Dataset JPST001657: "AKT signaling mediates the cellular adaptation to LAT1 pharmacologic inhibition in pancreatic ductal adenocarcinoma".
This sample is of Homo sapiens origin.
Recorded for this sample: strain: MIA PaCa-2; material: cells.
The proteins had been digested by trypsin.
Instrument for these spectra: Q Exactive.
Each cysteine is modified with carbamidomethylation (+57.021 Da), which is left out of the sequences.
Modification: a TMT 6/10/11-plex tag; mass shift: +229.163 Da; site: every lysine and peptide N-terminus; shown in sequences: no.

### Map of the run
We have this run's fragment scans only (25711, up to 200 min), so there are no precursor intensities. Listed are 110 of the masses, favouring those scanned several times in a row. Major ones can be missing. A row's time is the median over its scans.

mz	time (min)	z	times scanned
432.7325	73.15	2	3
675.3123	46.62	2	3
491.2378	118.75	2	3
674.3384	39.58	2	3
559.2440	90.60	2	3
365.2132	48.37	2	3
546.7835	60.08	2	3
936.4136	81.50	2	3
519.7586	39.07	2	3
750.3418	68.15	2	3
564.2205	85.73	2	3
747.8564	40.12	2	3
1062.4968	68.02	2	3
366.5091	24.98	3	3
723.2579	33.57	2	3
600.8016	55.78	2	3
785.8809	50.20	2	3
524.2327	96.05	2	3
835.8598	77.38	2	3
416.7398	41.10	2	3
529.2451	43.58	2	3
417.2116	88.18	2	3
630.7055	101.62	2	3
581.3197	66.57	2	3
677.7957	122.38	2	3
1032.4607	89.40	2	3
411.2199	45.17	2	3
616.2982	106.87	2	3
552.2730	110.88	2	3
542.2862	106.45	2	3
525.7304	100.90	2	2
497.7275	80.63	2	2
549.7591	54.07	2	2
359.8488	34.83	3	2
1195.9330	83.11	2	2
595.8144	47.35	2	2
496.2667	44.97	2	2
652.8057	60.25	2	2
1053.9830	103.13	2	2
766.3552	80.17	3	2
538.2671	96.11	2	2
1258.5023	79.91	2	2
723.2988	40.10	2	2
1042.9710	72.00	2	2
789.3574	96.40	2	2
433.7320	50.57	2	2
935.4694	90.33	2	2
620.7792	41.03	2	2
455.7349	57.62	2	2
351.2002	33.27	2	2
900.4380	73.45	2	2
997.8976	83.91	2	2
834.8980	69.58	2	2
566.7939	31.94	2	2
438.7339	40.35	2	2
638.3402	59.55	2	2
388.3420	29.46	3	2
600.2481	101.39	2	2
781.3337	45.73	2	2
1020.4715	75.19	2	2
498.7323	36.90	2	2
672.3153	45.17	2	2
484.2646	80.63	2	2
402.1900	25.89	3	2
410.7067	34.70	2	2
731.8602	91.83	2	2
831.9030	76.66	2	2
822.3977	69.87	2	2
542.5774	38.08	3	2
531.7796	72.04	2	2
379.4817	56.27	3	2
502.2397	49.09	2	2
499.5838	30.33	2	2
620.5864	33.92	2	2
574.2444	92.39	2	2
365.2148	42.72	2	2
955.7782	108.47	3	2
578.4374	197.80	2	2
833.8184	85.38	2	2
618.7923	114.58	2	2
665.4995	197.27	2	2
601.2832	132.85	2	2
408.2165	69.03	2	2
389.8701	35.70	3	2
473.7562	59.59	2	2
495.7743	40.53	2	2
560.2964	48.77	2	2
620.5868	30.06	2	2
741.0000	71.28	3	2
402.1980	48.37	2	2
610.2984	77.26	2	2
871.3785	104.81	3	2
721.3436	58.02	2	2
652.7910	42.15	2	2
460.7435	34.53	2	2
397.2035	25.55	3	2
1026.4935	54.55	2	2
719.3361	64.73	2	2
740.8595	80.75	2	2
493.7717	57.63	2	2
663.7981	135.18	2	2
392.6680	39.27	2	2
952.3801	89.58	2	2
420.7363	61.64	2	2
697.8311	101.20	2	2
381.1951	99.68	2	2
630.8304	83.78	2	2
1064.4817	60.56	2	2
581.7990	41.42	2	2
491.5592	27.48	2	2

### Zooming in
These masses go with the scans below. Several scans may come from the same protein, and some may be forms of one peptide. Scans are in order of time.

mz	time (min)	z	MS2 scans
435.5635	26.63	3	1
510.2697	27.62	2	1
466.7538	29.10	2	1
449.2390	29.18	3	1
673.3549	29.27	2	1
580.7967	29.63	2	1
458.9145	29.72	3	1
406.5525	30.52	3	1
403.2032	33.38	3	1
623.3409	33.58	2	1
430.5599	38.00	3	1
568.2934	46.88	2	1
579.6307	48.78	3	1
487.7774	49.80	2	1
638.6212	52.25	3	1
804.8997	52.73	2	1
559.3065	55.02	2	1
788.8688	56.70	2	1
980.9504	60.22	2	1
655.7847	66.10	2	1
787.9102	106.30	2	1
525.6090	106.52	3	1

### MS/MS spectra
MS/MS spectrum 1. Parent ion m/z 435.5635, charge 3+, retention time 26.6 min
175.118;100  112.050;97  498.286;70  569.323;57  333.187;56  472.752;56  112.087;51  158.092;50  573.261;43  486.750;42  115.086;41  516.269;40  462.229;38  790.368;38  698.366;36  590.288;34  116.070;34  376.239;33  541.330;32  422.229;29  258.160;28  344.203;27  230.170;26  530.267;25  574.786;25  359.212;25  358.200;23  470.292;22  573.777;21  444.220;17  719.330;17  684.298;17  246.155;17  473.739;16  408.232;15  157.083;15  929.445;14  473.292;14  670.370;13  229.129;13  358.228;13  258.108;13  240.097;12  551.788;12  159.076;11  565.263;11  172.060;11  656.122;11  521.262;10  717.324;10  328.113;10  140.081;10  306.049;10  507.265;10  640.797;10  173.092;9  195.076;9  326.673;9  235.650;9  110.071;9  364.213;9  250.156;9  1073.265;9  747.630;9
Sequence: ERAEQESAR [99%]
Fragment matches:
175.118;100[y1]  112.050;97[?]  498.286;70[b2-NH3]  569.323;57[b3-NH3]  333.187;56[y3]  472.752;56[?]  112.087;51[imm(R-NH3)]  158.092;50[y1-NH3]  573.261;43[y5-NH3]  486.750;42[b6 2+]  115.086;41[?]  516.269;40[?]  462.229;38[y4]  790.368;38[y7]  698.366;36[b4-NH3]  590.288;34[y5]  116.070;34[?]  376.239;33[?]  541.330;32[?]  422.229;29[b5 2+]  258.160;28[b2 2+]  344.203;27[?]  230.170;26[tag ion]  530.267;25[b7 2+]  574.786;25[?]  359.212;25[b1]  358.200;23[b4 2+]  470.292;22[?]  573.777;21[?]  444.220;17[y4-H2O]  719.330;17[y6]  684.298;17[?]  246.155;17[y2]  473.739;16[y8 2+]  408.232;15[?]  157.083;15[?]  929.445;14[y8-NH3]  473.292;14[?]  670.370;13[?]  229.129;13[y2-NH3]  358.228;13[?]  258.108;13[int(EQ)]  240.097;12[int(EQ-H2O)]  551.788;12[?]  159.076;11[int(SA)]  565.263;11[?]  172.060;11[?]  656.122;11[?]  521.262;10[b7-H2O 2+]  717.324;10[?]  328.113;10[?]  140.081;10[?]  306.049;10[?]  507.265;10[?]  640.797;10[?]  173.092;9[?]  195.076;9[?]  326.673;9[?]  235.650;9[?]  110.071;9[?]  364.213;9[?]  250.156;9[?]  1073.265;9[?]  747.630;9[?]

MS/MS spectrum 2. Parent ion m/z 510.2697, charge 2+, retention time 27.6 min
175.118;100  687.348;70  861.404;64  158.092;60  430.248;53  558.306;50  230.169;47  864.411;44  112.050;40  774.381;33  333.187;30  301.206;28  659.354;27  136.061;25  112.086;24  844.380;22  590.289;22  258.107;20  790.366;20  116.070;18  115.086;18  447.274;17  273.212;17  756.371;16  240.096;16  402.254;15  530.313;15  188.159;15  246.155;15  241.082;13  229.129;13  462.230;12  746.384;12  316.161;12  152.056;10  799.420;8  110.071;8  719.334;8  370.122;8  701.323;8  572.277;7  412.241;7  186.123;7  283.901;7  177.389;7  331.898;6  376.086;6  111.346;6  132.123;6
Relative to scan 1, the neutral mass is about 285.14 Da lighter. The peaks in common include that scan's y1, y2, y3, y4, y5 and y6.
Sequence: AEQESAR [99%]
Fragment matches:
175.118;100[y1]  687.348;70[b4]  861.404;64[?]  158.092;60[y1-NH3]  430.248;53[b2]  558.306;50[b3]  230.169;47[tag ion]  864.411;44[?]  112.050;40[?]  774.381;33[b5]  333.187;30[y3]  301.206;28[b1]  659.354;27[a4]  136.061;25[?]  112.086;24[imm(R-NH3)]  844.380;22[?]  590.289;22[y5]  258.107;20[int(EQ)]  790.366;20[?]  116.070;18[?]  115.086;18[?]  447.274;17[?]  273.212;17[a1]  756.371;16[b5-H2O]  240.096;16[int(EQ-H2O)]  402.254;15[a2]  530.313;15[a3]  188.159;15[?]  246.155;15[y2]  241.082;13[?]  229.129;13[y2-NH3]  462.230;12[y4]  746.384;12[a5]  316.161;12[y3-NH3]  152.056;10[?]  799.420;8[?]  110.071;8[?]  719.334;8[y6]  370.122;8[?]  701.323;8[y6-H2O]  572.277;7[y5-H2O]  412.241;7[b2-H2O]  186.123;7[?]  283.901;7[?]  177.389;7[?]  331.898;6[?]  376.086;6[?]  111.346;6[?]  132.123;6[?]

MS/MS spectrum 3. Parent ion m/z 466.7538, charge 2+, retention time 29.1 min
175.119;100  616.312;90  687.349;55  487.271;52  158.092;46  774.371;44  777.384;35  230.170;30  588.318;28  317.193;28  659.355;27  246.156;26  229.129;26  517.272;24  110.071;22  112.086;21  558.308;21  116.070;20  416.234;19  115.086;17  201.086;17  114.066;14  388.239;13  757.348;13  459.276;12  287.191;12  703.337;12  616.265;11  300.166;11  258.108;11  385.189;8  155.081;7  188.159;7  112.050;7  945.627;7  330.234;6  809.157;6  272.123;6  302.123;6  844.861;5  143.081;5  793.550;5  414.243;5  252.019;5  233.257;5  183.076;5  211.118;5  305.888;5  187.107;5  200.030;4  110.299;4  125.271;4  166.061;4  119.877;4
Sequence: GEAEAAR [80%]
Fragment matches:
175.119;100[y1]  616.312;90[b4]  687.349;55[b5]  487.271;52[b3]  158.092;46[y1-NH3]  774.371;44[?]  777.384;35[?]  230.170;30[tag ion]  588.318;28[a4]  317.193;28[y3]  659.355;27[a5]  246.156;26[y2]  229.129;26[y2-NH3]  517.272;24[y5]  110.071;22[?]  112.086;21[imm(R-NH3)]  558.308;21[?]  116.070;20[?]  416.234;19[b2]  115.086;17[int(AA-CO)]  201.086;17[int(EA)]  114.066;14[?]  388.239;13[a2]  757.348;13[?]  459.276;12[a3]  287.191;12[b1]  703.337;12[?]  616.265;11[?]  300.166;11[y3-NH3]  258.108;11[?]  385.189;8[?]  155.081;7[?]  188.159;7[?]  112.050;7[?]  945.627;7[?]  330.234;6[?]  809.157;6[?]  272.123;6[int(AEA)]  302.123;6[?]  844.861;5[?]  143.081;5[int(AA)]  793.550;5[?]  414.243;5[?]  252.019;5[?]  233.257;5[?]  183.076;5[int(EA-H2O)]  211.118;5[?]  305.888;5[?]  187.107;5[?]  200.030;4[?]  110.299;4[?]  125.271;4[?]  166.061;4[?]  119.877;4[?]

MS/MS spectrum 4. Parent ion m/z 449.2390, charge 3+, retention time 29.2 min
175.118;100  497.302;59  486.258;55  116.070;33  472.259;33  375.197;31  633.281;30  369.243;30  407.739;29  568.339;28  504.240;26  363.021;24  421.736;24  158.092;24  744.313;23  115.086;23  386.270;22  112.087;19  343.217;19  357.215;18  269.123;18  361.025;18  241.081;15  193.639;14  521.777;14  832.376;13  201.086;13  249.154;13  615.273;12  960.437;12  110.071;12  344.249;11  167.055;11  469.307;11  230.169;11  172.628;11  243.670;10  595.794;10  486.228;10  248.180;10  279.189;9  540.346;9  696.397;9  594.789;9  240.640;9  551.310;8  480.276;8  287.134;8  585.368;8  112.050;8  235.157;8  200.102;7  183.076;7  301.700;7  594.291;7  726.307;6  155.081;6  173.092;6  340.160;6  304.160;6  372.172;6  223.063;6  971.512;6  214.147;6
Sequence: RQAQEEAER [99%]
Fragment matches:
175.118;100[y1]  497.302;59[b2-NH3]  486.258;55[b6 2+]  116.070;33[?]  472.259;33[?]  375.197;31[y3]  633.281;30[y5]  369.243;30[?]  407.739;29[?]  568.339;28[b3-NH3]  504.240;26[y4]  363.021;24[?]  421.736;24[b5 2+]  158.092;24[y1-NH3]  744.313;23[y6-NH3]  115.086;23[?]  386.270;22[b1]  112.087;19[imm(R-NH3)]  343.217;19[?]  357.215;18[b4 2+]  269.123;18[?]  361.025;18[?]  241.081;15[?]  193.639;14[b1 2+]  521.777;14[b7 2+]  832.376;13[y7]  201.086;13[int(EA)]  249.154;13[b2-NH3 2+]  615.273;12[y5-H2O]  960.437;12[y8]  110.071;12[?]  344.249;11[?]  167.055;11[?]  469.307;11[?]  230.169;11[tag ion]  172.628;11[?]  243.670;10[?]  595.794;10[?]  486.228;10[y4-H2O]  248.180;10[?]  279.189;9[?]  540.346;9[?]  696.397;9[b4-NH3]  594.789;9[?]  240.640;9[?]  551.310;8[?]  480.276;8[?]  287.134;8[y2-NH3]  585.368;8[b3]  112.050;8[?]  235.157;8[?]  200.102;7[int(QA)]  183.076;7[int(EA-H2O)]  301.700;7[?]  594.291;7[?]  726.307;6[?]  155.081;6[?]  173.092;6[int(EA-CO)]  340.160;6[?]  304.160;6[y2]  372.172;6[y6-H2O 2+]  223.063;6[?]  971.512;6[b6]  214.147;6[?]

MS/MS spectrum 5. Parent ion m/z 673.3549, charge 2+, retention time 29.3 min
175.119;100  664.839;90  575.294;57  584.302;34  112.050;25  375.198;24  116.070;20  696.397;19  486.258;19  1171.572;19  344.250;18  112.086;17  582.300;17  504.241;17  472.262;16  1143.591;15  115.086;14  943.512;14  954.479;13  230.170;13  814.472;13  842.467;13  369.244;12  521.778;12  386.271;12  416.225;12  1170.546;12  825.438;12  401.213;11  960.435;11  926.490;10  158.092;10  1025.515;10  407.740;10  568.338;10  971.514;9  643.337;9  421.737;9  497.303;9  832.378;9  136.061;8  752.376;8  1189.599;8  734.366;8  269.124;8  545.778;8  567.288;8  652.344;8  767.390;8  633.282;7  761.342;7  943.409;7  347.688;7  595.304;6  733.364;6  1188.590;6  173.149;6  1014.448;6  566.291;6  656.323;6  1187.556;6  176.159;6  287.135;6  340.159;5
Same neutral mass as scan 4, at another charge and at about the same time. Recurring here: that scan's b6 2+, b7 2+, y1, y3, y4, y5, y7 and y8.
Sequence: RQAQEEAER [99%]
Fragment matches:
175.119;100[y1]  664.839;90[precursor-NH3 2+]  575.294;57[?]  584.302;34[?]  112.050;25[?]  375.198;24[y3]  116.070;20[?]  696.397;19[b4-NH3]  486.258;19[b6 2+]  1171.572;19[?]  344.250;18[?]  112.086;17[imm(R-NH3)]  582.300;17[?]  504.241;17[y4]  472.262;16[?]  1143.591;15[?]  115.086;14[?]  943.512;14[a6]  954.479;13[b6-NH3]  230.170;13[tag ion]  814.472;13[a5]  842.467;13[b5]  369.244;12[?]  521.778;12[b7 2+]  386.271;12[b1]  416.225;12[?]  1170.546;12[?]  825.438;12[b5-NH3]  401.213;11[?]  960.435;11[y8]  926.490;10[?]  158.092;10[y1-NH3]  1025.515;10[b7-NH3]  407.740;10[?]  568.338;10[b3-NH3]  971.514;9[b6]  643.337;9[?]  421.737;9[b5 2+]  497.303;9[b2-NH3]  832.378;9[y7]  136.061;8[?]  752.376;8[?]  1189.599;8[?]  734.366;8[?]  269.124;8[?]  545.778;8[?]  567.288;8[?]  652.344;8[?]  767.390;8[?]  633.282;7[y5]  761.342;7[y6]  943.409;7[y8-NH3]  347.688;7[?]  595.304;6[?]  733.364;6[?]  1188.590;6[?]  173.149;6[?]  1014.448;6[?]  566.291;6[?]  656.323;6[?]  1187.556;6[?]  176.159;6[?]  287.135;6[y2-NH3]  340.159;5[?]

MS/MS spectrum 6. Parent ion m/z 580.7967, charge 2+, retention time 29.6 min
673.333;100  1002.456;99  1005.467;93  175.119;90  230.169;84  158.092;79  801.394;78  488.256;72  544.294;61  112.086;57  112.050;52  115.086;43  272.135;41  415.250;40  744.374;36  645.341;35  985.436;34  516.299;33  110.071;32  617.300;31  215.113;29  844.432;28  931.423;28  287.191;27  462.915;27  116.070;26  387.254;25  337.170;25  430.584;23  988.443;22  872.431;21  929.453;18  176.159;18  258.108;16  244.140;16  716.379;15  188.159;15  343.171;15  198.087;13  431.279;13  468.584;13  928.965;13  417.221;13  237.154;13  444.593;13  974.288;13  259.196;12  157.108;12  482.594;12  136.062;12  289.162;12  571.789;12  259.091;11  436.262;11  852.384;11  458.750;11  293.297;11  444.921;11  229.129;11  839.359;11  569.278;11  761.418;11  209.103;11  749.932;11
Sequence: GQEEAGAGGR [99%]
Fragment matches:
673.333;100[b4]  1002.456;99[?]  1005.467;93[?]  175.119;90[y1]  230.169;84[tag ion]  158.092;79[y1-NH3]  801.394;78[b6]  488.256;72[y6]  544.294;61[b3]  112.086;57[imm(R-NH3)]  112.050;52[?]  115.086;43[?]  272.135;41[y3-NH3]  415.250;40[b2]  744.374;36[b5]  645.341;35[a4]  985.436;34[?]  516.299;33[a3]  110.071;32[?]  617.300;31[y7]  215.113;29[y2-NH3]  844.432;28[a7]  931.423;28[?]  287.191;27[b1]  462.915;27[?]  116.070;26[?]  387.254;25[a2]  337.170;25[?]  430.584;23[?]  988.443;22[?]  872.431;21[b7]  929.453;18[b8]  176.159;18[?]  258.108;16[int(QE)]  244.140;16[?]  716.379;15[a5]  188.159;15[?]  343.171;15[y4-NH3]  198.087;13[?]  431.279;13[?]  468.584;13[?]  928.965;13[?]  417.221;13[y5]  237.154;13[?]  444.593;13[?]  974.288;13[?]  259.196;12[a1]  157.108;12[y1-H2O]  482.594;12[?]  136.062;12[?]  289.162;12[y3]  571.789;12[precursor-H2O 2+]  259.091;11[int(EE)]  436.262;11[?]  852.384;11[?]  458.750;11[?]  293.297;11[?]  444.921;11[?]  229.129;11[?]  839.359;11[?]  569.278;11[?]  761.418;11[?]  209.103;11[?]  749.932;11[?]

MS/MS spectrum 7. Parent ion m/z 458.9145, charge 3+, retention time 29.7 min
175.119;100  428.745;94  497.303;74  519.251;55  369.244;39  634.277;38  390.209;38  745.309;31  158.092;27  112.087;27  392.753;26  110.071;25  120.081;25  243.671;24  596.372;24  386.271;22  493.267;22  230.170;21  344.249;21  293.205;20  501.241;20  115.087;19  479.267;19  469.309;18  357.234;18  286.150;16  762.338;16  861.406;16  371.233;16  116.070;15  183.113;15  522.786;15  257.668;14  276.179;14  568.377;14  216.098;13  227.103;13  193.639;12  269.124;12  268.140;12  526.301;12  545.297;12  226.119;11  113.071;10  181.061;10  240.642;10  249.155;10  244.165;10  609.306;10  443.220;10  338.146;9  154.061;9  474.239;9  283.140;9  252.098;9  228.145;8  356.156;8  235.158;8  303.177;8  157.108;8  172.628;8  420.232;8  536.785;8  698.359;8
Sequence: RQVQDESQR [99%]
Fragment matches:
175.119;100[y1]  428.745;94[b5 2+]  497.303;74[b2-NH3]  519.251;55[y4]  369.244;39[?]  634.277;38[y5]  390.209;38[y3]  745.309;31[y6-NH3]  158.092;27[y1-NH3]  112.087;27[imm(R-NH3)]  392.753;26[?]  110.071;25[?]  120.081;25[?]  243.671;24[?]  596.372;24[b3-NH3]  386.271;22[b1]  493.267;22[b6 2+]  230.170;21[tag ion]  344.249;21[?]  293.205;20[?]  501.241;20[y4-H2O]  115.087;19[?]  479.267;19[?]  469.309;18[?]  357.234;18[?]  286.150;16[y2-NH3]  762.338;16[y6]  861.406;16[y7]  371.233;16[b4 2+]  116.070;15[?]  183.113;15[?]  522.786;15[?]  257.668;14[b2 2+]  276.179;14[?]  568.377;14[?]  216.098;13[int(SQ)]  227.103;13[?]  193.639;12[b1 2+]  269.124;12[?]  268.140;12[?]  526.301;12[?]  545.297;12[?]  226.119;11[?]  113.071;10[?]  181.061;10[?]  240.642;10[?]  249.155;10[b2-NH3 2+]  244.165;10[?]  609.306;10[?]  443.220;10[?]  338.146;9[?]  154.061;9[?]  474.239;9[?]  283.140;9[?]  252.098;9[?]  228.145;8[?]  356.156;8[?]  235.158;8[?]  303.177;8[y2]  157.108;8[y1-H2O]  172.628;8[?]  420.232;8[b5-NH3 2+]  536.785;8[b7 2+]  698.359;8[?]

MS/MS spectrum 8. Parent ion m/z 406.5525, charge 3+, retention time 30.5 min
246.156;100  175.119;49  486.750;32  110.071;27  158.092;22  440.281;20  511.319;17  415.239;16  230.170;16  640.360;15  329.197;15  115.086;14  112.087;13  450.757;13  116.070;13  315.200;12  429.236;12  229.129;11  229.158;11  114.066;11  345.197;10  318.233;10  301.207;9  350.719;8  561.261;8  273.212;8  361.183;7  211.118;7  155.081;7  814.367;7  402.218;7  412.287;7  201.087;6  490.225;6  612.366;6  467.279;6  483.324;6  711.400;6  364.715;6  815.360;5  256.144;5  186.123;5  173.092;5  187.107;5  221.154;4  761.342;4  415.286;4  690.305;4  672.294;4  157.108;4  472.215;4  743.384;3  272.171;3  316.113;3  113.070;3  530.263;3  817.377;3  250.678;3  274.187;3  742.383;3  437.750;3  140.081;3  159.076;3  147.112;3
Sequence: ARAEAEDAR [99%]
Fragment matches:
246.156;100[y2]  175.119;49[y1]  486.750;32[b7 2+]  110.071;27[?]  158.092;22[y1-NH3]  440.281;20[b2-NH3]  511.319;17[b3-NH3]  415.239;16[?]  230.170;16[tag ion]  640.360;15[b4-NH3]  329.197;15[b4 2+]  115.086;14[?]  112.087;13[imm(R-NH3)]  450.757;13[?]  116.070;13[?]  315.200;12[?]  429.236;12[b6 2+]  229.129;11[y2-NH3]  229.158;11[b2 2+]  114.066;11[?]  345.197;10[?]  318.233;10[?]  301.207;9[b1]  350.719;8[?]  561.261;8[y5]  273.212;8[a1]  361.183;7[y3]  211.118;7[?]  155.081;7[?]  814.367;7[?]  402.218;7[?]  412.287;7[?]  201.087;6[int(AE)]  490.225;6[y4]  612.366;6[?]  467.279;6[?]  483.324;6[?]  711.400;6[b5-NH3]  364.715;6[b5 2+]  815.360;5[?]  256.144;5[?]  186.123;5[?]  173.092;5[int(AE-CO)]  187.107;5[?]  221.154;4[?]  761.342;4[y7]  415.286;4[?]  690.305;4[y6]  672.294;4[y6-H2O]  157.108;4[y1-H2O]  472.215;4[y4-H2O]  743.384;3[?]  272.171;3[?]  316.113;3[int(AED)]  113.070;3[?]  530.263;3[?]  817.377;3[?]  250.678;3[?]  274.187;3[?]  742.383;3[?]  437.750;3[?]  140.081;3[?]  159.076;3[?]  147.112;3[?]

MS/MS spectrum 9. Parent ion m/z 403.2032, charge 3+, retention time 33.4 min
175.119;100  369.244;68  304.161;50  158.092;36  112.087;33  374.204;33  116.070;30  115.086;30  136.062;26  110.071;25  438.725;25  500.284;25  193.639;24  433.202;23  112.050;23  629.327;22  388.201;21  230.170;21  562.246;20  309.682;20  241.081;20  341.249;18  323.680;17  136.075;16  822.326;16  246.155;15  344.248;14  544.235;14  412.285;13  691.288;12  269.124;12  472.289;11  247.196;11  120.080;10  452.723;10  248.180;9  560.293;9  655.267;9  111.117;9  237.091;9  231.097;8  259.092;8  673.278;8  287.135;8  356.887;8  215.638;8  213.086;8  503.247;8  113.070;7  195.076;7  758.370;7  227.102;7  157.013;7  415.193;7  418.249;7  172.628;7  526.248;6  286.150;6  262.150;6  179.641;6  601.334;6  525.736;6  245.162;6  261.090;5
Sequence: RMEEEER [99%]
Fragment matches:
175.119;100[y1]  369.244;68[?]  304.161;50[y2]  158.092;36[y1-NH3]  112.087;33[imm(R-NH3)]  374.204;33[?]  116.070;30[?]  115.086;30[?]  136.062;26[?]  110.071;25[?]  438.725;25[?]  500.284;25[b2-NH3]  193.639;24[b1 2+]  433.202;23[y3]  112.050;23[?]  629.327;22[b3-NH3]  388.201;21[b4 2+]  230.170;21[tag ion]  562.246;20[y4]  309.682;20[?]  241.081;20[?]  341.249;18[?]  323.680;17[b3 2+]  136.075;16[?]  822.326;16[y6]  246.155;15[?]  344.248;14[?]  544.235;14[y4-H2O]  412.285;13[?]  691.288;12[y5]  269.124;12[?]  472.289;11[?]  247.196;11[?]  120.080;10[?]  452.723;10[b5 2+]  248.180;9[?]  560.293;9[?]  655.267;9[?]  111.117;9[?]  237.091;9[?]  231.097;8[?]  259.092;8[?]  673.278;8[y5-H2O]  287.135;8[y2-NH3]  356.887;8[?]  215.638;8[?]  213.086;8[?]  503.247;8[?]  113.070;7[?]  195.076;7[?]  758.370;7[b4-NH3]  227.102;7[?]  157.013;7[?]  415.193;7[y3-H2O]  418.249;7[?]  172.628;7[?]  526.248;6[?]  286.150;6[y2-H2O]  262.150;6[?]  179.641;6[?]  601.334;6[?]  525.736;6[?]  245.162;6[?]  261.090;5[?]

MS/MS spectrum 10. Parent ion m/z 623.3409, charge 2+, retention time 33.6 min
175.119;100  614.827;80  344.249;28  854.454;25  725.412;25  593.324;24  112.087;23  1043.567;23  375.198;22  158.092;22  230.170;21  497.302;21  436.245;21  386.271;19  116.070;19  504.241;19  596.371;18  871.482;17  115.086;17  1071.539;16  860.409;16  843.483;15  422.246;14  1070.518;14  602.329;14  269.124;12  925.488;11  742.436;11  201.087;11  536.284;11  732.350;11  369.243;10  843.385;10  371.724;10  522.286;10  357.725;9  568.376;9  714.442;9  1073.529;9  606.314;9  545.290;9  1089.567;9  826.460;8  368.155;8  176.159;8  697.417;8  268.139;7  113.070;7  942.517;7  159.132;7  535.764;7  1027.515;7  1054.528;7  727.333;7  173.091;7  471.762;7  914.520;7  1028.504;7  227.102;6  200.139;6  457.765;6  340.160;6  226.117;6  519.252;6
Sequence: RQVEEAER [98%]
Fragment matches:
175.119;100[y1]  614.827;80[precursor-NH3 2+]  344.249;28[?]  854.454;25[b5-NH3]  725.412;25[b4-NH3]  593.324;24[?]  112.087;23[imm(R-NH3)]  1043.567;23[?]  375.198;22[y3]  158.092;22[y1-NH3]  230.170;21[tag ion]  497.302;21[b2-NH3]  436.245;21[b5 2+]  386.271;19[b1]  116.070;19[?]  504.241;19[y4]  596.371;18[b3-NH3]  871.482;17[b5]  115.086;17[?]  1071.539;16[?]  860.409;16[y7]  843.483;15[a5]  422.246;14[?]  1070.518;14[?]  602.329;14[?]  269.124;12[?]  925.488;11[b6-NH3]  742.436;11[b4]  201.087;11[int(EA)]  536.284;11[b7 2+]  732.350;11[y6]  369.243;10[?]  843.385;10[y7-NH3]  371.724;10[b4 2+]  522.286;10[?]  357.725;9[?]  568.376;9[?]  714.442;9[a4]  1073.529;9[?]  606.314;9[?]  545.290;9[?]  1089.567;9[?]  826.460;8[?]  368.155;8[?]  176.159;8[?]  697.417;8[?]  268.139;7[?]  113.070;7[?]  942.517;7[b6]  159.132;7[?]  535.764;7[?]  1027.515;7[?]  1054.528;7[b7-NH3]  727.333;7[?]  173.091;7[int(EA-CO)]  471.762;7[b6 2+]  914.520;7[a6]  1028.504;7[?]  227.102;6[?]  200.139;6[?]  457.765;6[?]  340.160;6[?]  226.117;6[?]  519.252;6[?]

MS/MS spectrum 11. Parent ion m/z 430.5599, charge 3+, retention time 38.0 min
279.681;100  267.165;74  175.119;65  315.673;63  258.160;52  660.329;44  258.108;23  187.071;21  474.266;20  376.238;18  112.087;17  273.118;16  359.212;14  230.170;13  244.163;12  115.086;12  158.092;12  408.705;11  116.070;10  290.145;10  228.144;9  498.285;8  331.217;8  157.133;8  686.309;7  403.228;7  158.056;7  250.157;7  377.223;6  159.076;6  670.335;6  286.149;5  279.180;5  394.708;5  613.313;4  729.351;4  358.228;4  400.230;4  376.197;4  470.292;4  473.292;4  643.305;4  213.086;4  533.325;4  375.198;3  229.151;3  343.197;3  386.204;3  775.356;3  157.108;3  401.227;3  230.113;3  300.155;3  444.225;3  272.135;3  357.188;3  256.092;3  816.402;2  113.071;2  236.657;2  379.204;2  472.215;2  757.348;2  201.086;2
Sequence: ERN[+0.9840]GEAIDR [99%]
Fragment matches:
279.681;100[?]  267.165;74[?]  175.119;65[y1]  315.673;63[b3 2+]  258.160;52[b2 2+]  660.329;44[y6]  258.108;23[int(GEA)]  187.071;21[int(GE)]  474.266;20[y4]  376.238;18[?]  112.087;17[imm(R-NH3)]  273.118;16[y2-NH3]  359.212;14[b1]  230.170;13[tag ion]  244.163;12[?]  115.086;12[?]  158.092;12[y1-NH3]  408.705;11[b5 2+]  116.070;10[?]  290.145;10[y2]  228.144;9[?]  498.285;8[b2-NH3]  331.217;8[a1]  157.133;8[?]  686.309;7[?]  403.228;7[y3]  158.056;7[?]  250.157;7[?]  377.223;6[?]  159.076;6[int(GE-CO)]  670.335;6[b4-NH3]  286.149;5[?]  279.180;5[?]  394.708;5[?]  613.313;4[b3-NH3]  729.351;4[?]  358.228;4[?]  400.230;4[?]  376.197;4[?]  470.292;4[?]  473.292;4[?]  643.305;4[y6-NH3]  213.086;4[?]  533.325;4[?]  375.198;3[?]  229.151;3[?]  343.197;3[?]  386.204;3[y3-NH3]  775.356;3[y7]  157.108;3[y1-H2O]  401.227;3[?]  230.113;3[?]  300.155;3[int(AID)]  444.225;3[b6 2+]  272.135;3[y2-H2O]  357.188;3[?]  256.092;3[?]  816.402;2[b5]  113.071;2[?]  236.657;2[?]  379.204;2[?]  472.215;2[?]  757.348;2[y7-H2O]  201.086;2[int(EA)]

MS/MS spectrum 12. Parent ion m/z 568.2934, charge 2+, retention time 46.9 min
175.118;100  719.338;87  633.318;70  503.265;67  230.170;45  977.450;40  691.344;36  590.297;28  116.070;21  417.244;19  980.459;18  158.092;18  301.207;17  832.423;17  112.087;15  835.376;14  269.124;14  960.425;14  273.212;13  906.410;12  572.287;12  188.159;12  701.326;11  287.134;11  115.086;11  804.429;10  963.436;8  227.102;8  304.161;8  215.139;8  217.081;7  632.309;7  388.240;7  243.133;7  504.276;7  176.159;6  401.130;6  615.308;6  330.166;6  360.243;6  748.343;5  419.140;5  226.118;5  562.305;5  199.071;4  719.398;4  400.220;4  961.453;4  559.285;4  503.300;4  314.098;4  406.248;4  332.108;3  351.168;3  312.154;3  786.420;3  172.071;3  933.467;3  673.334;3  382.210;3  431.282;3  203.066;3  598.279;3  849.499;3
Sequence: ASDSELER [99%]
Fragment matches:
175.118;100[y1]  719.338;87[b5]  633.318;70[y5]  503.265;67[b3]  230.170;45[tag ion]  977.450;40[?]  691.344;36[a5]  590.297;28[b4]  116.070;21[?]  417.244;19[y3]  980.459;18[?]  158.092;18[y1-NH3]  301.207;17[b1]  832.423;17[b6]  112.087;15[imm(R-NH3)]  835.376;14[y7]  269.124;14[?]  960.425;14[?]  273.212;13[a1]  906.410;12[?]  572.287;12[b4-H2O]  188.159;12[?]  701.326;11[b5-H2O]  287.134;11[y2-NH3]  115.086;11[?]  804.429;10[a6]  963.436;8[?]  227.102;8[?]  304.161;8[y2]  215.139;8[int(EL-CO)]  217.081;7[int(SE)]  632.309;7[?]  388.240;7[b2]  243.133;7[int(EL)]  504.276;7[?]  176.159;6[?]  401.130;6[?]  615.308;6[y5-H2O]  330.166;6[int(SEL)]  360.243;6[a2]  748.343;5[y6]  419.140;5[int(SDSE)]  226.118;5[?]  562.305;5[a4]  199.071;4[int(SE-H2O)]  719.398;4[?]  400.220;4[y3-NH3]  961.453;4[?]  559.285;4[precursor-H2O 2+]  503.300;4[?]  314.098;4[int(DSE-H2O)]  406.248;4[?]  332.108;3[int(DSE)]  351.168;3[?]  312.154;3[int(SEL-H2O)]  786.420;3[?]  172.071;3[?]  933.467;3[?]  673.334;3[?]  382.210;3[?]  431.282;3[?]  203.066;3[int(SD)]  598.279;3[?]  849.499;3[?]

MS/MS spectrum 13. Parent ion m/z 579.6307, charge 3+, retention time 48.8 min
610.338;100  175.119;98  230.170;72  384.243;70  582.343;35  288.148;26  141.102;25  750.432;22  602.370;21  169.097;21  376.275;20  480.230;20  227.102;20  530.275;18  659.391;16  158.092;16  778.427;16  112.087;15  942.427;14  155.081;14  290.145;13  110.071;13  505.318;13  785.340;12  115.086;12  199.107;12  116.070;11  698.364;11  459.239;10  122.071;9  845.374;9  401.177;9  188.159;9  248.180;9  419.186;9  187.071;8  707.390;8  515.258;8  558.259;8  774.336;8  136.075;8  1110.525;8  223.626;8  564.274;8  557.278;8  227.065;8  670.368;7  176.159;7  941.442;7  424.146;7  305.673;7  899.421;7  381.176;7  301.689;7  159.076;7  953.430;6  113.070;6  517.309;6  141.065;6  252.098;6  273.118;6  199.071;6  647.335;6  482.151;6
Sequence: PGPEPAPATDERDR [99%]
Fragment matches:
610.338;100[b4]  175.119;98[y1]  230.170;72[tag ion]  384.243;70[b2]  582.343;35[a4]  288.148;26[y4 2+]  141.102;25[int(PA-CO)]  750.432;22[a6]  602.370;21[?]  169.097;21[int(PA)]  376.275;20[?]  480.230;20[y8 2+]  227.102;20[int(PE)]  530.275;18[?]  659.391;16[?]  158.092;16[y1-NH3]  778.427;16[b6]  112.087;15[imm(R-NH3)]  942.427;14[y8-NH3]  155.081;14[int(GP)]  290.145;13[y2]  110.071;13[?]  505.318;13[?]  785.340;12[?]  115.086;12[?]  199.107;12[int(PE-CO)]  116.070;11[?]  698.364;11[?]  459.239;10[?]  122.071;9[?]  845.374;9[y7-NH3]  401.177;9[int(DER)]  188.159;9[?]  248.180;9[?]  419.186;9[?]  187.071;8[?]  707.390;8[b5]  515.258;8[?]  558.259;8[y4-NH3]  774.336;8[y6-NH3]  136.075;8[?]  1110.525;8[?]  223.626;8[y3 2+]  564.274;8[y10 2+]  557.278;8[y4-H2O]  227.065;8[?]  670.368;7[?]  176.159;7[?]  941.442;7[y8-H2O]  424.146;7[?]  305.673;7[?]  899.421;7[?]  381.176;7[int(GPEP)]  301.689;7[?]  159.076;7[?]  953.430;6[?]  113.070;6[?]  517.309;6[?]  141.065;6[?]  252.098;6[?]  273.118;6[y2-NH3]  199.071;6[?]  647.335;6[?]  482.151;6[?]

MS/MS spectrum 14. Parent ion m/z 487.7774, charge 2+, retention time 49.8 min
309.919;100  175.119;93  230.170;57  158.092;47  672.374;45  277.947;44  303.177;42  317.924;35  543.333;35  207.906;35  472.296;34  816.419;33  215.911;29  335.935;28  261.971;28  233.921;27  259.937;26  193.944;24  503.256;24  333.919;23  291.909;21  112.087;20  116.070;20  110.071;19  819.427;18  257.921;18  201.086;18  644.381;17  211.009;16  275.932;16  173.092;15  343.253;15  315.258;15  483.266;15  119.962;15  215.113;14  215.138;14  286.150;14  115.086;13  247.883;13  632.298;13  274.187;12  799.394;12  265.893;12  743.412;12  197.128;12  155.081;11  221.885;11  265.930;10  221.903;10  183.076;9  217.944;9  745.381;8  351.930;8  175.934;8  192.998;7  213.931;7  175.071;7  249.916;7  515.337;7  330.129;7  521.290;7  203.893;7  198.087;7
Sequence: LEAEAGR [99%]
Fragment matches:
309.919;100[?]  175.119;93[y1]  230.170;57[tag ion]  158.092;47[y1-NH3]  672.374;45[b4]  277.947;44[?]  303.177;42[y3]  317.924;35[?]  543.333;35[b3]  207.906;35[?]  472.296;34[b2]  816.419;33[?]  215.911;29[?]  335.935;28[?]  261.971;28[?]  233.921;27[?]  259.937;26[?]  193.944;24[?]  503.256;24[y5]  333.919;23[?]  291.909;21[?]  112.087;20[imm(R-NH3)]  116.070;20[?]  110.071;19[?]  819.427;18[?]  257.921;18[?]  201.086;18[?]  644.381;17[a4]  211.009;16[?]  275.932;16[?]  173.092;15[?]  343.253;15[b1]  315.258;15[a1]  483.266;15[?]  119.962;15[?]  215.113;14[y2-NH3]  215.138;14[?]  286.150;14[y3-NH3]  115.086;13[?]  247.883;13[?]  632.298;13[y6]  274.187;12[?]  799.394;12[?]  265.893;12[?]  743.412;12[b5]  197.128;12[?]  155.081;11[?]  221.885;11[?]  265.930;10[?]  221.903;10[?]  183.076;9[?]  217.944;9[?]  745.381;8[?]  351.930;8[?]  175.934;8[?]  192.998;7[?]  213.931;7[?]  175.071;7[?]  249.916;7[?]  515.337;7[a3]  330.129;7[int(EAE)]  521.290;7[?]  203.893;7[?]  198.087;7[?]

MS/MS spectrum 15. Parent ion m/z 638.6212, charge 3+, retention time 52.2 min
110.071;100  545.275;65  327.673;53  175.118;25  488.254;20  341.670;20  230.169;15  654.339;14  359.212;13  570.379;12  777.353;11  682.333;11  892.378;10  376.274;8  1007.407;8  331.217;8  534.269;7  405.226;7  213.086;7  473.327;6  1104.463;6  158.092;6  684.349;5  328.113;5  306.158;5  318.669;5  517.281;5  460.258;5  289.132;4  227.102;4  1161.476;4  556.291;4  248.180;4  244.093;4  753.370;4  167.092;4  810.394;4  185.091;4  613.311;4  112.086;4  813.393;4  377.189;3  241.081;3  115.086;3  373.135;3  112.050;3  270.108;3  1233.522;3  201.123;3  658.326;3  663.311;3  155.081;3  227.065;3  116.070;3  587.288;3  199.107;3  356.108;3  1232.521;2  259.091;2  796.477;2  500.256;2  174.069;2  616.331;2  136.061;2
Sequence: EEGHAGPDDNEEVMR [99%]
Fragment matches:
110.071;100[imm(H)]  545.275;65[b3]  327.673;53[?]  175.118;25[y1]  488.254;20[b2]  341.670;20[b4 2+]  230.169;15[tag ion]  654.339;14[a4]  359.212;13[b1]  570.379;12[?]  777.353;11[y6]  682.333;11[b4]  892.378;10[y7]  376.274;8[?]  1007.407;8[y8]  331.217;8[a1]  534.269;7[y4]  405.226;7[y3]  213.086;7[int(PD)]  473.327;6[?]  1104.463;6[y9]  158.092;6[y1-NH3]  684.349;5[?]  328.113;5[int(PDD)]  306.158;5[y2]  318.669;5[?]  517.281;5[a3]  460.258;5[a2]  289.132;4[y2-NH3]  227.102;4[?]  1161.476;4[y10]  556.291;4[?]  248.180;4[?]  244.093;4[int(NE)]  753.370;4[b5]  167.092;4[?]  810.394;4[b6]  185.091;4[int(PD-CO)]  613.311;4[?]  112.086;4[imm(R-NH3)]  813.393;4[?]  377.189;3[b5 2+]  241.081;3[int(EE-H2O)]  115.086;3[?]  373.135;3[int(NEE)]  112.050;3[?]  270.108;3[int(GPD)]  1233.522;3[b10-H2O]  201.123;3[?]  658.326;3[?]  663.311;3[y5]  155.081;3[int(GP)]  227.065;3[?]  116.070;3[?]  587.288;3[?]  199.107;3[?]  356.108;3[?]  1232.521;2[y11]  259.091;2[int(EE)]  796.477;2[?]  500.256;2[?]  174.069;2[?]  616.331;2[?]  136.061;2[?]

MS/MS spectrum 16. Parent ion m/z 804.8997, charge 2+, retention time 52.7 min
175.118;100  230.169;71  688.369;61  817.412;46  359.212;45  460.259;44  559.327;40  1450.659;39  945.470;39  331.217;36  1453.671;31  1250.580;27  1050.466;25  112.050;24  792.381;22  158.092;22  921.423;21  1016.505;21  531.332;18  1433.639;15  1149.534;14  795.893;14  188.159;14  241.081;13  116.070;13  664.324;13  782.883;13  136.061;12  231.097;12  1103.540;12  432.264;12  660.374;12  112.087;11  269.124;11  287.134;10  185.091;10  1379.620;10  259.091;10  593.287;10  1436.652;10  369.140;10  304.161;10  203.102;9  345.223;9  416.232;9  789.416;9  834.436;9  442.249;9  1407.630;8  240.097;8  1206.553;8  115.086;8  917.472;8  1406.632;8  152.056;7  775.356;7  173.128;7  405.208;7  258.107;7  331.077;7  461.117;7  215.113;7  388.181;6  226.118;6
Sequence: ETVEEQASTTER [99%]
Fragment matches:
175.118;100[y1]  230.169;71[tag ion]  688.369;61[b4]  817.412;46[b5]  359.212;45[b1]  460.259;44[b2]  559.327;40[b3]  1450.659;39[?]  945.470;39[b6]  331.217;36[a1]  1453.671;31[?]  1250.580;27[y11]  1050.466;25[y9]  112.050;24[?]  792.381;22[y7]  158.092;22[y1-NH3]  921.423;21[y8]  1016.505;21[b7]  531.332;18[a3]  1433.639;15[?]  1149.534;14[y10]  795.893;14[precursor-H2O 2+]  188.159;14[?]  241.081;13[int(EE-H2O)]  116.070;13[?]  664.324;13[y6]  782.883;13[?]  136.061;12[?]  231.097;12[int(TE)]  1103.540;12[b8]  432.264;12[a2]  660.374;12[a4]  112.087;11[imm(R-NH3)]  269.124;11[?]  287.134;10[y2-NH3]  185.091;10[int(TT-H2O)]  1379.620;10[?]  259.091;10[int(EE)]  593.287;10[y5]  1436.652;10[?]  369.140;10[?]  304.161;10[y2]  203.102;9[int(TT)]  345.223;9[?]  416.232;9[?]  789.416;9[a5]  834.436;9[?]  442.249;9[b2-H2O]  1407.630;8[?]  240.097;8[int(EQ-H2O)]  1206.553;8[?]  115.086;8[?]  917.472;8[a6]  1406.632;8[?]  152.056;7[?]  775.356;7[y7-NH3]  173.128;7[?]  405.208;7[y3]  258.107;7[int(EQ)]  331.077;7[?]  461.117;7[?]  215.113;7[?]  388.181;6[y3-NH3]  226.118;6[?]

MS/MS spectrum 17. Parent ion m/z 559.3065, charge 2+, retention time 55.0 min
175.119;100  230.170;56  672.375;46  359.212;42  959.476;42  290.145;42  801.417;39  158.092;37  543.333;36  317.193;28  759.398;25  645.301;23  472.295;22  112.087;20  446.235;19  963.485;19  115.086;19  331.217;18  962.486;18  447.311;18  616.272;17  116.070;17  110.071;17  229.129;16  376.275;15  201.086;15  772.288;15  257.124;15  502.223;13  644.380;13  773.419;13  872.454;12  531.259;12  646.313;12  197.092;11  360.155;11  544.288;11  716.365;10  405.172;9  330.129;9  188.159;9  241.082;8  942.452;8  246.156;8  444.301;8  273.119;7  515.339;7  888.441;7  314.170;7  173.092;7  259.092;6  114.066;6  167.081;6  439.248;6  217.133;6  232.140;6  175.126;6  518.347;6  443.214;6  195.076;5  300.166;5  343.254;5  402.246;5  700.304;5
Sequence: ELAEEAAR [99%]
Fragment matches:
175.119;100[y1]  230.170;56[tag ion]  672.375;46[b4]  359.212;42[b1]  959.476;42[?]  290.145;42[?]  801.417;39[b5]  158.092;37[y1-NH3]  543.333;36[b3]  317.193;28[y3]  759.398;25[y7]  645.301;23[?]  472.295;22[b2]  112.087;20[imm(R-NH3)]  446.235;19[y4]  963.485;19[?]  115.086;19[?]  331.217;18[a1]  962.486;18[?]  447.311;18[?]  616.272;17[?]  116.070;17[?]  110.071;17[?]  229.129;16[y2-NH3]  376.275;15[?]  201.086;15[int(AE)]  772.288;15[?]  257.124;15[?]  502.223;13[?]  644.380;13[a4]  773.419;13[a5]  872.454;12[b6]  531.259;12[?]  646.313;12[y6]  197.092;11[?]  360.155;11[?]  544.288;11[?]  716.365;10[?]  405.172;9[?]  330.129;9[int(AEE)]  188.159;9[?]  241.082;8[int(EE-H2O)]  942.452;8[?]  246.156;8[y2]  444.301;8[a2]  273.119;7[?]  515.339;7[a3]  888.441;7[?]  314.170;7[int(LAE)]  173.092;7[int(AE-CO)]  259.092;6[int(EE)]  114.066;6[?]  167.081;6[?]  439.248;6[?]  217.133;6[?]  232.140;6[?]  175.126;6[?]  518.347;6[?]  443.214;6[int(LAEE)]  195.076;5[?]  300.166;5[y3-NH3]  343.254;5[?]  402.246;5[?]  700.304;5[?]

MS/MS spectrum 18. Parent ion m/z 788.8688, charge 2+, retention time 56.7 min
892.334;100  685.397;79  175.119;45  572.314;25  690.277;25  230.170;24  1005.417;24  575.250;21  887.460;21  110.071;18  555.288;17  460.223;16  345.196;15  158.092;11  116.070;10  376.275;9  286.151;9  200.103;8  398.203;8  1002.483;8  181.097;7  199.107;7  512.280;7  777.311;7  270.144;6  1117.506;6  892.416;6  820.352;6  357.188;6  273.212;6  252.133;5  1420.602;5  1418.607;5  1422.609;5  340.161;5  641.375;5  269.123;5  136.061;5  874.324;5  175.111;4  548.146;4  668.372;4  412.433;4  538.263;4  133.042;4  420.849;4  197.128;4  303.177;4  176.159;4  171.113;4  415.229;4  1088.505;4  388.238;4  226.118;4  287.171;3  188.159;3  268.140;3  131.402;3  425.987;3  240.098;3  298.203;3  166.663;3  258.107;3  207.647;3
Sequence: DDDDSDIPTAQR [99%]
Fragment matches:
892.334;100[b6]  685.397;79[y6]  175.119;45[y1]  572.314;25[y5]  690.277;25[b4]  230.170;24[tag ion]  1005.417;24[b7]  575.250;21[b3]  887.460;21[y8]  110.071;18[?]  555.288;17[y5-NH3]  460.223;16[b2]  345.196;15[b1]  158.092;11[y1-NH3]  116.070;10[?]  376.275;9[?]  286.151;9[y2-NH3]  200.103;8[int(AQ)]  398.203;8[int(PTAQ)]  1002.483;8[y9]  181.097;7[int(PT-H2O)]  199.107;7[int(PT)]  512.280;7[?]  777.311;7[b5]  270.144;6[int(PTA)]  1117.506;6[y10]  892.416;6[?]  820.352;6[?]  357.188;6[y3-NH3]  273.212;6[?]  252.133;5[int(PTA-H2O)]  1420.602;5[?]  1418.607;5[?]  1422.609;5[?]  340.161;5[?]  641.375;5[?]  269.123;5[?]  136.061;5[?]  874.324;5[b6-H2O]  175.111;4[?]  548.146;4[?]  668.372;4[y6-NH3]  412.433;4[?]  538.263;4[?]  133.042;4[?]  420.849;4[?]  197.128;4[?]  303.177;4[y2]  176.159;4[?]  171.113;4[int(PT-CO)]  415.229;4[?]  1088.505;4[?]  388.238;4[?]  226.118;4[?]  287.171;3[?]  188.159;3[?]  268.140;3[?]  131.402;3[?]  425.987;3[?]  240.098;3[?]  298.203;3[?]  166.663;3[?]  258.107;3[?]  207.647;3[?]

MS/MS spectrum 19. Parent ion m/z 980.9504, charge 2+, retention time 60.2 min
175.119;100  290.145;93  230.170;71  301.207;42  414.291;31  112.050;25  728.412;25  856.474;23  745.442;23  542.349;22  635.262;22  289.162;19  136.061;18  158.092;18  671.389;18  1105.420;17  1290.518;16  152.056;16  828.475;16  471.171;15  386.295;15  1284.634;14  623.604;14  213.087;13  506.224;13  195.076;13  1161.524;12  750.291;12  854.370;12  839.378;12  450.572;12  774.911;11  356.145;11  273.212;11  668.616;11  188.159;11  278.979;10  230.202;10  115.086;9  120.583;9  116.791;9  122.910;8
Sequence: ALQEGQPEEDETDDR [99%]
Fragment matches:
175.119;100[y1]  290.145;93[y2]  230.170;71[tag ion]  301.207;42[b1]  414.291;31[b2]  112.050;25[?]  728.412;25[b5]  856.474;23[b6]  745.442;23[?]  542.349;22[b3]  635.262;22[y5]  289.162;19[?]  136.061;18[?]  158.092;18[y1-NH3]  671.389;18[b4]  1105.420;17[y9]  1290.518;16[y11]  152.056;16[?]  828.475;16[a6]  471.171;15[int(PEED)]  386.295;15[a2]  1284.634;14[?]  623.604;14[?]  213.087;13[?]  506.224;13[y4]  195.076;13[?]  1161.524;12[?]  750.291;12[y6]  854.370;12[?]  839.378;12[?]  450.572;12[?]  774.911;11[?]  356.145;11[int(PEE)]  273.212;11[a1]  668.616;11[?]  188.159;11[?]  278.979;10[?]  230.202;10[?]  115.086;9[?]  120.583;9[?]  116.791;9[?]  122.910;8[?]

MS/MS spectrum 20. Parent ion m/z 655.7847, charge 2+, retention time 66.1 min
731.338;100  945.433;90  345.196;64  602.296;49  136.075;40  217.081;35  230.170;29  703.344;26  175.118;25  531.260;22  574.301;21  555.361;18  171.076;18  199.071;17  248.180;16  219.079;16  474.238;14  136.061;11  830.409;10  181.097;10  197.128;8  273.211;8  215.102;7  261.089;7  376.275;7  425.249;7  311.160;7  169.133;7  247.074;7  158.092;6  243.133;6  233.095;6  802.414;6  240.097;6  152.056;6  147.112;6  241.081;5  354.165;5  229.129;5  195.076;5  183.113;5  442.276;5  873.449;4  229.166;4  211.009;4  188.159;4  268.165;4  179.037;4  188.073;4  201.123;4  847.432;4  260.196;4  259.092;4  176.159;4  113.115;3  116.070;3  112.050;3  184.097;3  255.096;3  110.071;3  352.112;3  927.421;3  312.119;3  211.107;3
Sequence: N[+0.9840]EGAEVDMES [99%]
Fragment matches:
731.338;100[b5]  945.433;90[b7]  345.196;64[b1]  602.296;49[b4]  136.075;40[?]  217.081;35[y2-H2O]  230.170;29[tag ion]  703.344;26[a5]  175.118;25[?]  531.260;22[b3]  574.301;21[a4]  555.361;18[?]  171.076;18[?]  199.071;17[?]  248.180;16[?]  219.079;16[int(DM-CO)]  474.238;14[b2]  136.061;11[?]  830.409;10[b6]  181.097;10[?]  197.128;8[?]  273.211;8[?]  215.102;7[int(VD)]  261.089;7[int(ME)]  376.275;7[?]  425.249;7[?]  311.160;7[?]  169.133;7[?]  247.074;7[int(DM)]  158.092;6[?]  243.133;6[?]  233.095;6[int(ME-CO)]  802.414;6[a6]  240.097;6[?]  152.056;6[?]  147.112;6[?]  241.081;5[?]  354.165;5[?]  229.129;5[?]  195.076;5[?]  183.113;5[?]  442.276;5[?]  873.449;4[?]  229.166;4[?]  211.009;4[?]  188.159;4[?]  268.165;4[?]  179.037;4[?]  188.073;4[?]  201.123;4[?]  847.432;4[?]  260.196;4[?]  259.092;4[?]  176.159;4[?]  113.115;3[?]  116.070;3[?]  112.050;3[?]  184.097;3[?]  255.096;3[?]  110.071;3[?]  352.112;3[?]  927.421;3[b7-H2O]  312.119;3[?]  211.107;3[?]

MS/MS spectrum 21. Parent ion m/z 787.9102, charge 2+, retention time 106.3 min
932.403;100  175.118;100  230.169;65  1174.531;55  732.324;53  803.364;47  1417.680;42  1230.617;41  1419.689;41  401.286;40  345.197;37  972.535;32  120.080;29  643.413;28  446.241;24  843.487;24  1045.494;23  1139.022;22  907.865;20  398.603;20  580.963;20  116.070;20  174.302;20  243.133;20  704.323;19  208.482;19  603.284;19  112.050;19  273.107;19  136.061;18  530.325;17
Sequence: DEEEAELELLR [99%]
Fragment matches:
932.403;100[b6]  175.118;100[y1]  230.169;65[tag ion]  1174.531;55[b8]  732.324;53[b4]  803.364;47[b5]  1417.680;42[?]  1230.617;41[y10]  1419.689;41[?]  401.286;40[y3]  345.197;37[b1]  972.535;32[y8]  120.080;29[?]  643.413;28[y5]  446.241;24[a2]  843.487;24[y7]  1045.494;23[b7]  1139.022;22[?]  907.865;20[?]  398.603;20[?]  580.963;20[?]  116.070;20[?]  174.302;20[?]  243.133;20[int(EL)]  704.323;19[?]  208.482;19[?]  603.284;19[b3]  112.050;19[?]  273.107;19[?]  136.061;18[?]  530.325;17[y4]

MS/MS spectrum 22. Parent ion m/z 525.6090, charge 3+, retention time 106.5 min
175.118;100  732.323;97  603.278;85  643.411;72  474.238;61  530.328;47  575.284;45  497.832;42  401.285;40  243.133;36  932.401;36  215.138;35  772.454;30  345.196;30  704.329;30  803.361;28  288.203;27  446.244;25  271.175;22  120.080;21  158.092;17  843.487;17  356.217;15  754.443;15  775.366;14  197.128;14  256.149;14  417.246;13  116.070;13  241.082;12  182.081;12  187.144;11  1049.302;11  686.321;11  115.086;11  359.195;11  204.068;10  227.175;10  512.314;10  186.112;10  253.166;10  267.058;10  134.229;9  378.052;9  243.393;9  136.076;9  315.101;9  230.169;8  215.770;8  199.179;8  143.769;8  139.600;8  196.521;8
The same neutral mass as scan 21, at another charge and at about the same time. Recurring here: scan 21's b4, b5, b6, y1, y3, y4, y5 and y7.
Sequence: DEEEAELELLR [99%]
Fragment matches:
175.118;100[y1]  732.323;97[b4]  603.278;85[b3]  643.411;72[y5]  474.238;61[b2]  530.328;47[y4]  575.284;45[a3]  497.832;42[?]  401.285;40[y3]  243.133;36[int(EL)]  932.401;36[b6]  215.138;35[int(EL-CO)]  772.454;30[y6]  345.196;30[b1]  704.329;30[a4]  803.361;28[b5]  288.203;27[y2]  446.244;25[a2]  271.175;22[y2-NH3]  120.080;21[?]  158.092;17[y1-NH3]  843.487;17[y7]  356.217;15[int(LEL)]  754.443;15[y6-H2O]  775.366;14[a5]  197.128;14[?]  256.149;14[?]  417.246;13[?]  116.070;13[?]  241.082;12[?]  182.081;12[?]  187.144;11[?]  1049.302;11[?]  686.321;11[?]  115.086;11[?]  359.195;11[?]  204.068;10[?]  227.175;10[int(LL)]  512.314;10[y4-H2O]  186.112;10[?]  253.166;10[?]  267.058;10[?]  134.229;9[?]  378.052;9[?]  243.393;9[?]  136.076;9[?]  315.101;9[?]  230.169;8[tag ion]  215.770;8[?]  199.179;8[int(LL-CO)]  143.769;8[?]  139.600;8[?]  196.521;8[?]

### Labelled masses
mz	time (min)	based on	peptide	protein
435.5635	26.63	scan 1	ERAEQESAR	PLEC
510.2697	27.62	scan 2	AEQESAR	PLEC (or a close relative)
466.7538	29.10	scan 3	GEAEAAR (uncertain)	PLEC, if the peptide is right
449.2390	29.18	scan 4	RQAQEEAER	PLEC
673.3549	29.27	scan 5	RQAQEEAER	PLEC
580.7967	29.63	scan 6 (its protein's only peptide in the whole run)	GQEEAGAGGR	ACSS2 (rests on one peptide)
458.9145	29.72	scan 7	RQVQDESQR	PLEC
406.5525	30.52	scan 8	ARAEAEDAR	SPAG9
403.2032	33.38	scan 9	RMEEEER	PLEC
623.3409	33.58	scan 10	RQVEEAER	PLEC
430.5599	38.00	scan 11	ERN[+0.9840]GEAIDR	CUL4B
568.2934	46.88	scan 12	ASDSELER	PLEC
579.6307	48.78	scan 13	PGPEPAPATDERDR	PLEC
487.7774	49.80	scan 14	LEAEAGR	PLEC (or a close relative)
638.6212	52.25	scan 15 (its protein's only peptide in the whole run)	EEGHAGPDDNEEVMR	GTF2E1 (rests on one peptide)
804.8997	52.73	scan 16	ETVEEQASTTER	CUL4B
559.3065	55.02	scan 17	ELAEEAAR	PLEC
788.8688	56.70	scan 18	DDDDSDIPTAQR	SPAG9
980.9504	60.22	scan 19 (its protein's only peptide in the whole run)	ALQEGQPEEDETDDR	LENG1 (rests on one peptide)
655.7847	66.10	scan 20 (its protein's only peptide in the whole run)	N[+0.9840]EGAEVDMES	C9orf40 (rests on one peptide)
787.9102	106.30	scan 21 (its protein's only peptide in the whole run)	DEEEAELELLR	POLD4 (rests on one peptide)
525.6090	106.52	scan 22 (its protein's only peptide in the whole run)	DEEEAELELLR	POLD4 (rests on one peptide)

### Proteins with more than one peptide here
- Scans 1, 2, 4, 5, 7, 9, 10, 12, 13, 14 and 17: 10 peptides of Plectin (PLEC, Q15149). These scans cover residues 166-179, 1480-1486, 1627-1635, 1638-1646, 1926-1932, 1935-1942, 2038-2045, 2163-2171 and 2246-2253 of its 4684 residues. 2 of the peptides could also come from a close relative. Scan 3 may belong here too.
- Scans 8 and 18: 2 peptides of C-Jun-amino-terminal kinase-interacting protein 4 (SPAG9, O60271). These scans cover residues 476-484 and 489-500 of its 1321 residues.
- Scans 11 and 16: 2 peptides of Cullin-4B (CUL4B, Q13620). These scans cover residues 357-365 and 830-841 of its 913 residues.